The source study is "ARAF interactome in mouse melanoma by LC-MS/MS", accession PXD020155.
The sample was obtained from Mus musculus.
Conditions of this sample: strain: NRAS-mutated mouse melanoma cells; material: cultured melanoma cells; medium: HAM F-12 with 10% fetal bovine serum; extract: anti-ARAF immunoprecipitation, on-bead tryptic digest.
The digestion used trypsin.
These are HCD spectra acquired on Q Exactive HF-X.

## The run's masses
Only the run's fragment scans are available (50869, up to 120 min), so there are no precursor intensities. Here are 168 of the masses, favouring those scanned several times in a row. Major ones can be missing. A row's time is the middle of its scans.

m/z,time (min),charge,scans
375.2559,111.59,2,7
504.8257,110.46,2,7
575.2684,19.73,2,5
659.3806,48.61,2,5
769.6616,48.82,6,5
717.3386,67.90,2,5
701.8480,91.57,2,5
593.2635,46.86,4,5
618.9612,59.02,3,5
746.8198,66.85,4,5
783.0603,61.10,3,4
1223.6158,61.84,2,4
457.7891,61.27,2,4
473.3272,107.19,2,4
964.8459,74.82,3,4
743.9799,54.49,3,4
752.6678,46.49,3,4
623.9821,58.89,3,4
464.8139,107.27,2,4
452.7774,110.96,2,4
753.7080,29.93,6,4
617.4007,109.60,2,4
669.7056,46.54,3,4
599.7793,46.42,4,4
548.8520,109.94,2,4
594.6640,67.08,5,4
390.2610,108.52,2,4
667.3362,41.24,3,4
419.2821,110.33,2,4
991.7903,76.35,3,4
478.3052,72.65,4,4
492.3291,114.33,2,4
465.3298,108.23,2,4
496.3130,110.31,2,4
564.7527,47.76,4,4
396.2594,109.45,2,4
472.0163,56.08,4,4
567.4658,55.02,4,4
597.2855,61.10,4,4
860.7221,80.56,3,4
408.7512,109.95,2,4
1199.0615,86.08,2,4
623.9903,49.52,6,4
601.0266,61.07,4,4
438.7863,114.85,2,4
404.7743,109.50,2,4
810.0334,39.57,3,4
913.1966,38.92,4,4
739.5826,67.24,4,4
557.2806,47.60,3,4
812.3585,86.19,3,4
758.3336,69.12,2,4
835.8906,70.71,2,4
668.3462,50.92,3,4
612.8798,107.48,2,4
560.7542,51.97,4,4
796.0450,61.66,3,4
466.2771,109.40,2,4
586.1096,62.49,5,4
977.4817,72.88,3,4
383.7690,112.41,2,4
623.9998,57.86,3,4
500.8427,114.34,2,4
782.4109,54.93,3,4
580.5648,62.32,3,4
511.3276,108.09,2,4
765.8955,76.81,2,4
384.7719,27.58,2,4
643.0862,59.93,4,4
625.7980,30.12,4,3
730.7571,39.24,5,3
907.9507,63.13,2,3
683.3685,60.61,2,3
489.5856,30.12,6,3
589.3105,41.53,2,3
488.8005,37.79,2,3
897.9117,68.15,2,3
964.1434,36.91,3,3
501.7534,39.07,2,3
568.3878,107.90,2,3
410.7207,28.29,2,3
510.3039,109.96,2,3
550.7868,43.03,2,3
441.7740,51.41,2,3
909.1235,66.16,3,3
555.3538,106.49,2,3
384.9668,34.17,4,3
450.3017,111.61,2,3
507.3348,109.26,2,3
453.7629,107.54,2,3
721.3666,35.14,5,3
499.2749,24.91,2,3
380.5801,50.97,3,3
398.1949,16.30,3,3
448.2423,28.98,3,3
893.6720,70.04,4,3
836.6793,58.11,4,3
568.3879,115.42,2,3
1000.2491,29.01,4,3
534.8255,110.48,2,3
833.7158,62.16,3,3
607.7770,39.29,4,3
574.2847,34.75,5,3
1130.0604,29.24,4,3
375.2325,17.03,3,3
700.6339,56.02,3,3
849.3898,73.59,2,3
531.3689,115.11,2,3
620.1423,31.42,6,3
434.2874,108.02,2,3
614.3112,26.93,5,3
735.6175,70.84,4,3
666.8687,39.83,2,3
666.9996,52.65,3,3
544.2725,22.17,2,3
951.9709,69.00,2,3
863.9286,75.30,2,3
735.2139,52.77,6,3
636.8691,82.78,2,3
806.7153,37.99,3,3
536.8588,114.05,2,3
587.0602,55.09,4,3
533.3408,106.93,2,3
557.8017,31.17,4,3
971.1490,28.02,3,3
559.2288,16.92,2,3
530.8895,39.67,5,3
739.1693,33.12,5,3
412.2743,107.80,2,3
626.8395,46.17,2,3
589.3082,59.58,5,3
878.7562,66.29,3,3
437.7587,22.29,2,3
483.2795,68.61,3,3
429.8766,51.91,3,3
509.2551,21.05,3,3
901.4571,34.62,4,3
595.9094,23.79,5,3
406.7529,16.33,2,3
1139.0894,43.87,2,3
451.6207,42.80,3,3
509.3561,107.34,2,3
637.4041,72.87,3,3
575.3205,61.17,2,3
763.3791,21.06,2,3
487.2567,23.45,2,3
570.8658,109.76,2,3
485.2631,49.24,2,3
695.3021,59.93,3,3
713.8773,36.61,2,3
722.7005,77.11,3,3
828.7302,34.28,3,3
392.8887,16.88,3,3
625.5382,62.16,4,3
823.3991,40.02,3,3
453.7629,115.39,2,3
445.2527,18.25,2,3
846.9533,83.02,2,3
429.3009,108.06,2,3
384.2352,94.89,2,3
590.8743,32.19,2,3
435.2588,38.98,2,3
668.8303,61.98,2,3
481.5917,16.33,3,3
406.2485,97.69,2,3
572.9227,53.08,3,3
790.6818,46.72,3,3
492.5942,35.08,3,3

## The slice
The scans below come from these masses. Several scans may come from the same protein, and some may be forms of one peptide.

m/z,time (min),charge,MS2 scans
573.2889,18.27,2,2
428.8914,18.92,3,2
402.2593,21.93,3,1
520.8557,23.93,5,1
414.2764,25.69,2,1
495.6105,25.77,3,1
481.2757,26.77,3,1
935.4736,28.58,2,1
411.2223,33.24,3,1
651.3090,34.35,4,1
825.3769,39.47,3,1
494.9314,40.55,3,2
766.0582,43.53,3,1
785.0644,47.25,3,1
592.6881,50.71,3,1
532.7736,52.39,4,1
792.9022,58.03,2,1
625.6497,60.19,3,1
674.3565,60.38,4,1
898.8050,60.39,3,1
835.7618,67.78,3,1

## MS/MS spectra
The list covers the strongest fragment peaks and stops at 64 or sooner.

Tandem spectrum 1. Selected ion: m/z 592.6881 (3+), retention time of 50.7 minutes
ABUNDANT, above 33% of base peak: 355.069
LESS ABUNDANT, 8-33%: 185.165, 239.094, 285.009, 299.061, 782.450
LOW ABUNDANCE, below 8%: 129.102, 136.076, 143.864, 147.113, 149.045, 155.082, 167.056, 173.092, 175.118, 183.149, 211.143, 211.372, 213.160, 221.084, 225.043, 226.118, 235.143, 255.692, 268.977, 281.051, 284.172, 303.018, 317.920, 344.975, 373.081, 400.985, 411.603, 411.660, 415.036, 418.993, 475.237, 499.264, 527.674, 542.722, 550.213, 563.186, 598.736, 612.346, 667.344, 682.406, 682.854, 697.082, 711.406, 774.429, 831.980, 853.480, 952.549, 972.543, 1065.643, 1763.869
Fragment ions: y1 +K at 147.11; y2 +H at 284.17; y4 +SQ at 499.26; y5 +L at 612.35; y6 +V at 711.41; y12^2 at 682.41; y14^2 +AE at 782.45; y15^2 +V at 831.98; b2 +IV at 213.16; b8 at 853.48; b9 +V at 952.55; b10 +L at 1065.64; y1-18 at 129.10; a2 at 185.17
Putative peptide: IVAEIRGNVLVLSQHK [99%]

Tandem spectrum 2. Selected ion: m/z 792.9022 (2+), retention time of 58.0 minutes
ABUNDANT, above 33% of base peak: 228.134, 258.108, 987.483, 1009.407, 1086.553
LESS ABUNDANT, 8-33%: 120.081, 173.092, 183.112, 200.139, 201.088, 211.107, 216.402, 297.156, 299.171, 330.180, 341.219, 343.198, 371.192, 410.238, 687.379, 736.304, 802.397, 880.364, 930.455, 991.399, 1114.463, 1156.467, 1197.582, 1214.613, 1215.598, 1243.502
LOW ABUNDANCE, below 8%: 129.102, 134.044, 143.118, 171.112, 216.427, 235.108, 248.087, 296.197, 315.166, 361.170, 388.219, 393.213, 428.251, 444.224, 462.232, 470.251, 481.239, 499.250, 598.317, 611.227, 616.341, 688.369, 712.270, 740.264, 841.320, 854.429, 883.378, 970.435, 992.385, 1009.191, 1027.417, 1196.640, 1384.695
Fragment ions: y1 +D at 134.04; y3 +GG at 248.09; y4 +L at 361.17; y6 +RV at 616.34; y7 +A at 687.38; y8 +D at 802.40; y9 +Q at 930.46; y10 +G at 987.48; y11 +V at 1086.55; y12 +Q at 1214.61; b2 +AE at 201.09; b3 +G at 258.11; b4 +L at 371.19; b5 +Q at 499.25; b6 +V at 598.32; y12-17 at 1197.58; b5-18 at 481.24; a2 at 173.09; a4 at 343.20; internal LGG at 228.13; internal GLQ at 299.17; internal LQV at 341.22
Putative peptide: AEGLQVGQDARVLGGD [99%]

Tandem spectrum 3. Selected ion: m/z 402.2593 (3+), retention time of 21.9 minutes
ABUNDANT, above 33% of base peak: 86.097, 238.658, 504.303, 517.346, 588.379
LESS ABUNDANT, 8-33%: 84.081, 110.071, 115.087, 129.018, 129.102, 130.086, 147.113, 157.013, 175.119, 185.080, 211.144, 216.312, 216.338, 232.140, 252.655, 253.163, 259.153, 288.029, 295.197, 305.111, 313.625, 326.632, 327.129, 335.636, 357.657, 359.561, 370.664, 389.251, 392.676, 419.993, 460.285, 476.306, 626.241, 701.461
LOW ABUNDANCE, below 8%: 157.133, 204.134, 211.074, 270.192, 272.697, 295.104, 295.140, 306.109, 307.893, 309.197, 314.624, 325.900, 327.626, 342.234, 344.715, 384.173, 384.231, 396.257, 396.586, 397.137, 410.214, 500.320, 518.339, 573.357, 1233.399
Fragment ions: y1 +K at 147.11; y4 +TLR at 517.35; y5 +A at 588.38; y6 +I at 701.46; b2 +IR at 270.19; b4 +PH at 504.30; b4^2 at 252.66; b5^2 +I at 309.20; b6^2 +A at 344.72; y1-18 at 129.10; y1-17 at 130.09; y4-17 at 500.32; y6-18^2 at 342.23; b2-17 at 253.16; b3-18^2 at 175.12; a4 at 476.31; p-18^3 at 396.26; p-17^3 at 396.59; Imm-K-17 at 84.08; Imm-L/I at 86.10; Imm-H at 110.07
Putative peptide: IRPHIATLRK [99%]

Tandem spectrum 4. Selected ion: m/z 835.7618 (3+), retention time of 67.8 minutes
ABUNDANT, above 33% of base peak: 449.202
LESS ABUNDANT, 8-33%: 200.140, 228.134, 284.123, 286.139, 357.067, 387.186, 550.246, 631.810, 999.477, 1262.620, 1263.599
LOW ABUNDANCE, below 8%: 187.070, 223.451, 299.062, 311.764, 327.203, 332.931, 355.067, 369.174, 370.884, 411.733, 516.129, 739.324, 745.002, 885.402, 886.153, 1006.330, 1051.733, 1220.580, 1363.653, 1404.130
Fragment ions: y11 at 1262.62; y11^2 at 631.81; y12 +T at 1363.65; b2 +NI at 228.13; b3 +V at 327.20; a2 at 200.14
Putative peptide: NIVVM[Oxidation]EEVVITPPYQVENCKGK [60%]

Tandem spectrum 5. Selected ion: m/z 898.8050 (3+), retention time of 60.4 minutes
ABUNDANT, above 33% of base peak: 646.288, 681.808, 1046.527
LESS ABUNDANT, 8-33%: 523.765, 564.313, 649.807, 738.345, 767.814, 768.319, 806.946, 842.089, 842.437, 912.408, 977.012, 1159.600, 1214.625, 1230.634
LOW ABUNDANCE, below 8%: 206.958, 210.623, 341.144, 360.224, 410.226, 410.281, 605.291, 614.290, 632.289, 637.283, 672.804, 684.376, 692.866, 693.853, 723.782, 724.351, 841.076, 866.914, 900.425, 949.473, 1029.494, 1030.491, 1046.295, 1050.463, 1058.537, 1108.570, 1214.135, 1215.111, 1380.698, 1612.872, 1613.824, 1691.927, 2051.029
Fragment ions: y3 +NVK at 360.22; y14 at 1612.87; y14^2 at 806.95; y17^2 +PQD at 977.01; y18^2 +Y at 1058.54; y21^2 +PDV at 1214.14; b9-18 at 949.47; b21-17^2 at 1159.60
Putative peptide: LGPPDVYPQDPKQKEDELTALNVK [60%]

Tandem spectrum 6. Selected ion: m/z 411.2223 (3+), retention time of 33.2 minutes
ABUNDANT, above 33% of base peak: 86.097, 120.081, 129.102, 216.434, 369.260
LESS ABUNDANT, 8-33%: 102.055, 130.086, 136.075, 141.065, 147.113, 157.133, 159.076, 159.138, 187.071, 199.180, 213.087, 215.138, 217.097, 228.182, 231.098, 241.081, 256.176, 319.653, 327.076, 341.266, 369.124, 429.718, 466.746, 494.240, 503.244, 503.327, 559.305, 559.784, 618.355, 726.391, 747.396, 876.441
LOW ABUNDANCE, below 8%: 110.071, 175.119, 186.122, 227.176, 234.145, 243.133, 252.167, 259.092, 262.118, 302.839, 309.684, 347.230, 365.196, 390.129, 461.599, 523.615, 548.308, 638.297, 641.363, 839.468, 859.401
Fragment ions: y1 +K at 147.11; y4 +SRL at 503.33; y4^2 at 252.17; y5 +D at 618.36; y5^2 at 309.68; y6 +E at 747.40; y7 +E at 876.44; y8^2 +E at 503.24; y9^2 +L at 559.78; b2 +LL at 227.18; y1-18 at 129.10; y1-17 at 130.09; y6-18^2 at 365.20; y7-18^2 at 429.72; y8-18^2 at 494.24; a2 at 199.18; Imm-L/I at 86.10; Imm-E at 102.06
Putative peptide: LLEEEDSRLK [99%]

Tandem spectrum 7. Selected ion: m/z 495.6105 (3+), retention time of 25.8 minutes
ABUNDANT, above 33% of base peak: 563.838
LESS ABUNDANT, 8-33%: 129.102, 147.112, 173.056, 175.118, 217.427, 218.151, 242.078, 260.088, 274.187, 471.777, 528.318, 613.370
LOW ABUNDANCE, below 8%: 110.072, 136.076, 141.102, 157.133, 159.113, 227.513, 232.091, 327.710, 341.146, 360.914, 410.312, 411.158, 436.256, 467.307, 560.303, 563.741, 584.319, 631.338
Fragment ions: y1 +R at 175.12; y2 +V at 274.19; y7^2 at 436.26; y8^2 +A at 471.78; y9^2 +I at 528.32; y10^2 +A at 563.84; y11^2 +V at 613.37; b2 +DG at 173.06; b3 +S at 260.09; b3-18 at 242.08; b4-18 at 341.15; a3 at 232.09
Putative peptide: DGSVAIASKPREVR [99%]

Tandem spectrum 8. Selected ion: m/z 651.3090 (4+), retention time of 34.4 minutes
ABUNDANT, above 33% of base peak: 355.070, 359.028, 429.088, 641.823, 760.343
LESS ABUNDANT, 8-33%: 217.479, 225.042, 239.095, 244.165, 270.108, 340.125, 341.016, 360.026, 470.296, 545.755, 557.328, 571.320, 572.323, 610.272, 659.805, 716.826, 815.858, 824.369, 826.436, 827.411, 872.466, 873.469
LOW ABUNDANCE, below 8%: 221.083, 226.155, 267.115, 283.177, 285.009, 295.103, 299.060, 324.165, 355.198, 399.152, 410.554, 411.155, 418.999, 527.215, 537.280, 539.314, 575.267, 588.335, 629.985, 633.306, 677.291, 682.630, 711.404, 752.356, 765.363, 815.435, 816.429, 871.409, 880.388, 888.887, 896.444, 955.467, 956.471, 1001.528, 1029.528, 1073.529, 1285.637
Fragment ions: y2 +PK at 244.17; y5 +SDE at 575.27; y9^2 at 545.76; y10^2 +E at 610.27; y11^2 +V at 659.81; y12^2 +N at 716.83; y13^2 +S at 760.34; y14^2 +Q at 824.37; y15^2 +E at 888.89; y18^3 +PGD at 682.63; b4 at 470.30; b5 +S at 557.33; b7 +PG at 711.40; b8 +D at 826.44; b9 +E at 955.47; y2-18 at 226.16; y3-18 at 355.20; y14-17^2 at 815.86; y15-17^2 at 880.39; b5-18 at 539.31; internal PGD at 270.11; internal PGDE at 399.15; b9 isotope at 956.47
Putative peptide: KLEVSPGDEQSNVETREESDEPK [99%]

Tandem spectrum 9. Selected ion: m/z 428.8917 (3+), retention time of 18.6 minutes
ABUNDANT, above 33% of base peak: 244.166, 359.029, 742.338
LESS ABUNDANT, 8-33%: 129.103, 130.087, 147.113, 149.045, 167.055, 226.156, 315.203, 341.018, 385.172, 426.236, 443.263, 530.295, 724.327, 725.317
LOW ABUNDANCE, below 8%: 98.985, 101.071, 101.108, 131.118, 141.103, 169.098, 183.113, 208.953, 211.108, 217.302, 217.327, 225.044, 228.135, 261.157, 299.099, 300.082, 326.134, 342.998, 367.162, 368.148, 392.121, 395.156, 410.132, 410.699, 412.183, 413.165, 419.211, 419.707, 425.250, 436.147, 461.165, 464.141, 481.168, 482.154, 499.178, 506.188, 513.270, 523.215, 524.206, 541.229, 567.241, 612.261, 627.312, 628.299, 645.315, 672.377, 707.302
Fragment ions: -
Putative peptide: not identified

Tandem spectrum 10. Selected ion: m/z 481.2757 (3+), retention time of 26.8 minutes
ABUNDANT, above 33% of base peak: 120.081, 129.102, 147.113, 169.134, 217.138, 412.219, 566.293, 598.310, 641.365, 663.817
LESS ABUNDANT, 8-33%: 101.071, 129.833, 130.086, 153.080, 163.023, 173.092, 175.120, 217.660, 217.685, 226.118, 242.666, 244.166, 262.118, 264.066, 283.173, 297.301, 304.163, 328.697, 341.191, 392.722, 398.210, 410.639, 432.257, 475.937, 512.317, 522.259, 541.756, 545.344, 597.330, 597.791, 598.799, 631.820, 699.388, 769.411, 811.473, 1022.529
Fragment ions: y1 +R at 175.12; y2 +E at 304.16; y3 +K at 432.26; y4 +I at 545.34; b4 at 512.32; b5 +E at 641.37; y6-17^2 at 392.72; Imm-Q at 101.07
Putative peptide: LREIEQQIKER [90%]

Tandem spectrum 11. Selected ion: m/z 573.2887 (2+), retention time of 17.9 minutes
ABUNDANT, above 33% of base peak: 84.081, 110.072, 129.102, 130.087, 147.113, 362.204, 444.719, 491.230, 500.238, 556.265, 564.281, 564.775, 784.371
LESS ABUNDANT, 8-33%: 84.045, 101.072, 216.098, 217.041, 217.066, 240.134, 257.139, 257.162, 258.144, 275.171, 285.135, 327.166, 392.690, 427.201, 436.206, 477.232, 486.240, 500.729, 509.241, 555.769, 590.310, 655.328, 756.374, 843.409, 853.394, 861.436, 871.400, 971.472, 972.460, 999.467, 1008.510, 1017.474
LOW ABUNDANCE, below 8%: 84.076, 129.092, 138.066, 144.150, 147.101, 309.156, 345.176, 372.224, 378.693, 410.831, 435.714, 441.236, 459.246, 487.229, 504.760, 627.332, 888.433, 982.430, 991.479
Fragment ions: y1 +K at 147.11; y2 +Q at 275.17; y3 +S at 362.20; y5 +VE at 590.31; y7 +RD at 861.44; y8 +F at 1008.51; y8^2 at 504.76; b2 +HF at 285.14; b3 +R at 441.24; b4 +D at 556.27; b5 +V at 655.33; b6 +E at 784.37; b6^2 at 392.69; b7 +S at 871.40; b7^2 at 436.21; b8 +Q at 999.47; b8^2 at 500.24; y1-18 at 129.10; y1-17 at 130.09; y2-18 at 257.16; y2-17 at 258.14; y3-17 at 345.18; y8-17 at 991.48; b7-18 at 853.39; b7-18^2 at 427.20; b8-17 at 982.43; b8-18^2 at 491.23; a2 at 257.14; a5 at 627.33; a6 at 756.37; a7 at 843.41; a8 at 971.47; p-18^2 at 564.28; p-17^2 at 564.78; internal SQ at 216.10; Imm-E-18 at 84.05; Imm-K-17 at 84.08; Imm-Q at 101.07; Imm-H at 110.07
Putative peptide: HFRDVESQK [99%]

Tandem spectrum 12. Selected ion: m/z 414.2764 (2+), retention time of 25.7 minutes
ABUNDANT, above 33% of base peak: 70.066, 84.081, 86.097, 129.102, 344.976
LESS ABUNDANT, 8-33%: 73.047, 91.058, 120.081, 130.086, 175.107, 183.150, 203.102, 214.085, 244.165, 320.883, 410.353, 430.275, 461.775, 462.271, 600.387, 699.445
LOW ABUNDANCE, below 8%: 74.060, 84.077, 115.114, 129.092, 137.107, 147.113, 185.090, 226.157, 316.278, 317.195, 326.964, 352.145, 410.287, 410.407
Fragment ions: -
Putative peptide: not identified

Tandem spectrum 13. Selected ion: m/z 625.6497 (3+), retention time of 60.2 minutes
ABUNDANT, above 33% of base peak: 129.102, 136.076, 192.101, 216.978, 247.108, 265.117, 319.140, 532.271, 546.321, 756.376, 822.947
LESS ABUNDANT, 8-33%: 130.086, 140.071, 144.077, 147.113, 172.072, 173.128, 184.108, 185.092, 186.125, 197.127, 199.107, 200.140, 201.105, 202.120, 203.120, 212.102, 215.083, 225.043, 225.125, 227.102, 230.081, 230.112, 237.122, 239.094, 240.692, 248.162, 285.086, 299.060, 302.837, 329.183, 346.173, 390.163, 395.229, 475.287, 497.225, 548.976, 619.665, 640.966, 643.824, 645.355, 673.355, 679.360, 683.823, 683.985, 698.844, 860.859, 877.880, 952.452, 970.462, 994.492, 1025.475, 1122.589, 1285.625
Fragment ions: y1 +K at 147.11; y2 +T at 248.16; y3 +F at 395.23; y5 +HF at 679.36; y8 +DSL at 994.49; y9 +K at 1122.59; y12^2 +PEY at 756.38; b2 +YT at 265.12; y1-18 at 129.10; y1-17 at 130.09; y11-18^2 at 698.84; b2-18 at 247.11; b3-18 at 346.17; a2 at 237.12; internal PEY at 390.16; Imm-Y at 136.08
Putative peptide: YTVPEYKDSLHFFTK [99%]

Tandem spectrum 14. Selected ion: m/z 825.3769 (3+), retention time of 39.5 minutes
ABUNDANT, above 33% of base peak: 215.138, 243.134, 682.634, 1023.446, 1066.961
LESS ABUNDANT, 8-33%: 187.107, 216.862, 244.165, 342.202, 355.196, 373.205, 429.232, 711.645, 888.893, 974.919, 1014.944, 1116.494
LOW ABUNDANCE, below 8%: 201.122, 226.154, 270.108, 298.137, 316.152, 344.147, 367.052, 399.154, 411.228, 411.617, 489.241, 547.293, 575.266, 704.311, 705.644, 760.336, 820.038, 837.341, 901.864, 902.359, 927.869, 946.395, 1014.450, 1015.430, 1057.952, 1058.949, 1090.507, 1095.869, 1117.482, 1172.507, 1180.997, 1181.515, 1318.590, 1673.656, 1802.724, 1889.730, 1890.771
Against scan 8, this peptide measures about 128.10 Da lighter. The peaks in common include scan 8's y2, y5, y13^2 and y15^2. Shifted by that mass: that scan's b4 to 342.20 (b3 here), b5 to 429.23 (b4 here).
Fragment ions: y2 +PK at 244.17; y3 +E at 373.21; y3^2 at 187.11; y5 +SD at 575.27; y6 +E at 704.31; y9 +TRE at 1090.51; y11 +VE at 1318.59; y13^2 +SN at 760.34; y15^2 +EQ at 888.89; y17^2 +GD at 974.92; y18^2 +P at 1023.45; y19^2 +S at 1066.96; y19^3 at 711.65; y20^2 +V at 1116.49; b2 +LE at 243.13; b3 +V at 342.20; b4 +S at 429.23; y2-18 at 226.15; y3-18 at 355.20; y6-17^2 at 344.15; y18-18^2 at 1014.45; y18-17^2 at 1014.94; y19-18^2 at 1057.95; y21-17^2 at 1172.51; b4-18 at 411.23; a2 at 215.14; internal PGD at 270.11; internal EVS-18 at 298.14; internal EVS at 316.15
Putative peptide: LEVSPGDEQSNVETREESDEPK [99%]

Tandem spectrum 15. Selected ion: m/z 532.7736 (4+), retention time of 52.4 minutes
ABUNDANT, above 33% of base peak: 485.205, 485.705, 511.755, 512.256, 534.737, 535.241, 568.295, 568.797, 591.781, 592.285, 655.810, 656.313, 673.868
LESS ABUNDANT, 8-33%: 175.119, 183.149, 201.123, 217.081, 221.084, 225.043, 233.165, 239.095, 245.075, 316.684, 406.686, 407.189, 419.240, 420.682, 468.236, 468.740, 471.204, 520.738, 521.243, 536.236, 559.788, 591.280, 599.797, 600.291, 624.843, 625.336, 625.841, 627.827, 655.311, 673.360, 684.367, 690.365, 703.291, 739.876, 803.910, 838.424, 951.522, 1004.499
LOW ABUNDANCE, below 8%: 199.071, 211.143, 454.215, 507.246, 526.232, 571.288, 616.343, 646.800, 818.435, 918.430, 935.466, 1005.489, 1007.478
Fragment ions: y5 at 690.37; y6 +Q at 818.44; y7 +W at 1004.50; y8^2 +H at 571.29; y9^2 +L at 627.83; y10^2 +I at 684.37; y11-17^2 at 739.88; y12-17^2 at 803.91; a2 at 233.17
Putative peptide: FIDEQQILHWQHYSRK [90%]

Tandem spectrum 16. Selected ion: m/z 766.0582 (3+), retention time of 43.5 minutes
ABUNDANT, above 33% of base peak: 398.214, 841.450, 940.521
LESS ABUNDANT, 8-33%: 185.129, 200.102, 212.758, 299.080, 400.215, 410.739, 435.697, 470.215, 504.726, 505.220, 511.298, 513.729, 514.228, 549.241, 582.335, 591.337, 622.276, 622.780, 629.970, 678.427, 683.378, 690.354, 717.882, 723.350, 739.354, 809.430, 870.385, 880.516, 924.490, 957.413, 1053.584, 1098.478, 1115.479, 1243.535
Fragment ions: y3 +HNK at 398.21; y4 +I at 511.30; y5 +A at 582.34; y6 +T at 683.38; y8 +SA at 841.45; y9 +V at 940.52; y10 +I at 1053.58; y11^2 +Q at 591.34; b2 +AL at 185.13; b7 at 739.35; b8 +M at 870.39; b8^2 at 435.70; b9 +S at 957.41; b11 +SA at 1115.48; b12 +Q at 1243.54; b12^2 at 622.28; b9-18^2 at 470.22; b10-18^2 at 513.73; b10-17^2 at 514.23; b11-17 at 1098.48; b11-18^2 at 549.24; internal AQ at 200.10; internal SAQI at 400.22; b12^2 isotope at 622.78
Putative peptide: ALQHM[Oxidation]AAMSSAQIVSATAIHNK [75%] or ALQHMAAM[Oxidation]SSAQIVSATAIHNK [25%]
Same sequence; the site is what is uncertain.

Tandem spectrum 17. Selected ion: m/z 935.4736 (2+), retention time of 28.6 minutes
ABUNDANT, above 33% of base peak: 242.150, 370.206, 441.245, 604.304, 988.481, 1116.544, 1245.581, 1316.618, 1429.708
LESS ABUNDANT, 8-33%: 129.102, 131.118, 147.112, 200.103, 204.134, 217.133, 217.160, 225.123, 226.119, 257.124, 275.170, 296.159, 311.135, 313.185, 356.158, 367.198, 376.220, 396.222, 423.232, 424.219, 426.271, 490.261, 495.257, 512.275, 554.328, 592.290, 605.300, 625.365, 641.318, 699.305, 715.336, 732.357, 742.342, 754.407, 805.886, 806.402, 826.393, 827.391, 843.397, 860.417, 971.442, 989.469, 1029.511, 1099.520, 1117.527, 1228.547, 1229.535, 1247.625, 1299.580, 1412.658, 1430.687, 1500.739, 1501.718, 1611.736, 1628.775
Fragment ions: y1 +K at 147.11; y2 +G at 204.13; y3 +A at 275.17; y4 +T at 376.22; y5 +N at 490.26; y6 +N at 604.30; y7 +Q at 732.36; y8 +Q at 860.42; y9 +Q at 988.48; y10 +Q at 1116.54; y11 +E at 1245.58; y12 +A at 1316.62; y13 +L at 1429.71; y14 +A at 1500.74; b2 +LQ at 242.15; b3 +Q at 370.21; b4 +A at 441.25; b5 +L at 554.33; b6 +A at 625.37; b7 +E at 754.41; y1-18 at 129.10; y7-17 at 715.34; y8-17 at 843.40; y10-17 at 1099.52; y11-17 at 1228.55; y12-17 at 1299.58; b2-17 at 225.12; b4-18 at 423.23; b4-17 at 424.22; internal QA at 200.10; internal QQ at 257.12; internal QAL at 313.19
Putative peptide: LQQALAEQQQQNNTAGK [99%]

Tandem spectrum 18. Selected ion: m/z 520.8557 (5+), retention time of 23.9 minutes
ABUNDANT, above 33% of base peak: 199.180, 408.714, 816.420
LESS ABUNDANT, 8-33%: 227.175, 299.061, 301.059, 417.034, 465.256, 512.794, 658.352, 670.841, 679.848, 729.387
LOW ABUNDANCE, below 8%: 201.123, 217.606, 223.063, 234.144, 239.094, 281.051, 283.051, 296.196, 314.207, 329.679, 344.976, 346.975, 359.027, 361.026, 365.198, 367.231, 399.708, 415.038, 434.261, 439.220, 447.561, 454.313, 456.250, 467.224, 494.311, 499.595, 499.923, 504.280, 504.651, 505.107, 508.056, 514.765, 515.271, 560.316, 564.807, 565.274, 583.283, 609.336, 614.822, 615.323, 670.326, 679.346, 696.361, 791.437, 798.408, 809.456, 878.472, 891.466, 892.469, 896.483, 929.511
Fragment ions: y3 +RMK at 434.26; y5 +SH at 658.35; y5^2 at 329.68; y6 +A at 729.39; y6^2 at 365.20; y14^2 at 892.47
Putative peptide: QMPSFPEMVYYIQEKASHRMK [60%]

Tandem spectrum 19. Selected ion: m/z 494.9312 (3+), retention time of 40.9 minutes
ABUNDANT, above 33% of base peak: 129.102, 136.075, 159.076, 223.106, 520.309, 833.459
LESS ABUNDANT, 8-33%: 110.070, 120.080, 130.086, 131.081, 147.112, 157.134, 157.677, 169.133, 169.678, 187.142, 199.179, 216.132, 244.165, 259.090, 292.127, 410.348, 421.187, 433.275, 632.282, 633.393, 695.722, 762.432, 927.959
Fragment ions: -
Putative peptide: unidentified

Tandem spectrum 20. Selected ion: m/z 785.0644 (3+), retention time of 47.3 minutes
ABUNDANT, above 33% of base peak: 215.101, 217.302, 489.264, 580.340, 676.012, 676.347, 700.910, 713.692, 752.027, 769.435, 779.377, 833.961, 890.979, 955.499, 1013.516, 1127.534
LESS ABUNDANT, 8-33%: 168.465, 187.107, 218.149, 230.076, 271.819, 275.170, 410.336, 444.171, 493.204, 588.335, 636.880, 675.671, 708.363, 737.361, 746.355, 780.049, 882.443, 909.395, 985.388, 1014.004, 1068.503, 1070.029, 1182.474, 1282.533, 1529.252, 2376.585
Fragment ions: y2 +AK at 218.15; y3 +G at 275.17; y12^2 at 580.34; y13^2 +L at 636.88; y14^2 +Q at 700.91; y15^2 +H at 769.44; y16^2 +E at 833.96; y17^2 +N at 890.98; y18^2 +E at 955.50; y20^2 +ND at 1070.03; y20^3 at 713.69; y21^2 +D at 1127.53; b2 +VD at 215.10; b4 +ND at 444.17; b20^2 at 1068.50; a2 at 187.11; p-17^3 at 779.38
Putative peptide: VDNDENEHQLSLRTVSLGAGAK [90%]

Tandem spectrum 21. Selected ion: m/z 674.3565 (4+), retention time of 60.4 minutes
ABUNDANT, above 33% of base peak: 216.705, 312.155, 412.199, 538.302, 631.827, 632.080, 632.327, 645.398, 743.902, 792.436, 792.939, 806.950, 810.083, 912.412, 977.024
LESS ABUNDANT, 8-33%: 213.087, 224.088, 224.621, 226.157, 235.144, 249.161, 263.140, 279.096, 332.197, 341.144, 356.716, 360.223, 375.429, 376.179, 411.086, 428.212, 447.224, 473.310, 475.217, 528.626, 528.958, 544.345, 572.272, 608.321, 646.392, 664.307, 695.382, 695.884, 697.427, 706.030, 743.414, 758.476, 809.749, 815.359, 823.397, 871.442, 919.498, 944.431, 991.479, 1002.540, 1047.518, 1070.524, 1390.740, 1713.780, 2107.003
Fragment ions: y3 +NVK at 360.22; y4 +L at 473.31; y5 +A at 544.35; y6 +T at 645.40; y7 +L at 758.48; y9 +DE at 1002.54; y14^2 at 806.95; y14^3 at 538.30; y17^2 +PQD at 977.02; y18^3 +Y at 706.03; y21^3 +PDV at 809.75; y22^4 +P at 631.83; y16-18^2 at 919.50; internal PDV at 312.16; internal PQD at 341.14; internal PDVY at 475.22; internal PPDVY at 572.27; y22^4 isotope at 632.08; y22^4 2nd isotope at 632.33; y21^3 isotope at 810.08
Putative peptide: LGPPDVYPQDPKQKEDELTALNVK [90%]

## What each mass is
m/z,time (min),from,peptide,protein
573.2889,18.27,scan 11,HFRDVESQK,Lsm12
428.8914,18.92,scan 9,unlabelled,-
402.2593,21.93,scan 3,IRPHIATLRK,Pum1
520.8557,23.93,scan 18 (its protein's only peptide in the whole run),QMPSFPEMVYYIQEKASHRMK (uncertain),"Ecpas, if the peptide is right (rests on one peptide)"
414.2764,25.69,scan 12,unlabelled,-
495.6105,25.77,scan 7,DGSVAIASKPREVR,Oxct1
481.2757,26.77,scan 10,LREIEQQIKER,Med12
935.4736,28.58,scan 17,LQQALAEQQQQNNTAGK,Med31
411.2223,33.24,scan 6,LLEEEDSRLK,Ccdc124
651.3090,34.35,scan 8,KLEVSPGDEQSNVETREESDEPK,Gnl3
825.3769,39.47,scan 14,LEVSPGDEQSNVETREESDEPK,Gnl3
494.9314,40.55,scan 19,unlabelled,-
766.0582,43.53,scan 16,ALQHM[Oxidation]AAMSSAQIVSATAIHNK (site uncertain),a variant or close relative of Tead3
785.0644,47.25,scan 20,VDNDENEHQLSLRTVSLGAGAK,Npm1
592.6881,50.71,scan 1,IVAEIRGNVLVLSQHK,Pum1
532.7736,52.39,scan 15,FIDEQQILHWQHYSRK,Med31
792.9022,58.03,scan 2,AEGLQVGQDARVLGGD,Atxn2l (or a close relative)
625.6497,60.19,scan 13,YTVPEYKDSLHFFTK,Gnl3
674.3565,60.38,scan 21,LGPPDVYPQDPKQKEDELTALNVK,Med12
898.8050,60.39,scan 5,LGPPDVYPQDPKQKEDELTALNVK (uncertain),"Med12, if the peptide is right"
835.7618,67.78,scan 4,NIVVM[Oxidation]EEVVITPPYQVENCKGK (uncertain),"Lsm12, if the peptide is right"

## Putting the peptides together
- Scans 1 and 3: 2 peptides of Pumilio homolog 1 (Pum1, Q80U78). These scans cover residues 1064-1079 and 1147-1156 of its 1189 residues.
- Scans 8, 13 and 14: 3 peptides of Guanine nucleotide-binding protein-like 3 (Gnl3, Q8CI11). These scans cover residues 91-113 and 348-362 of its 538 residues.
- Scans 10 and 21: 2 peptides of Mediator of RNA polymerase II transcription subunit 12 (Med12, A2AGH6). These scans cover residues 19-42 and 422-432 of its 2190 residues. Scan 5 may belong here too.
- Scans 15 and 17: 2 peptides of Mediator of RNA polymerase II transcription subunit 31 (Med31, Q9CXU1). These scans cover residues 96-111 and 115-131 of its 131 residues.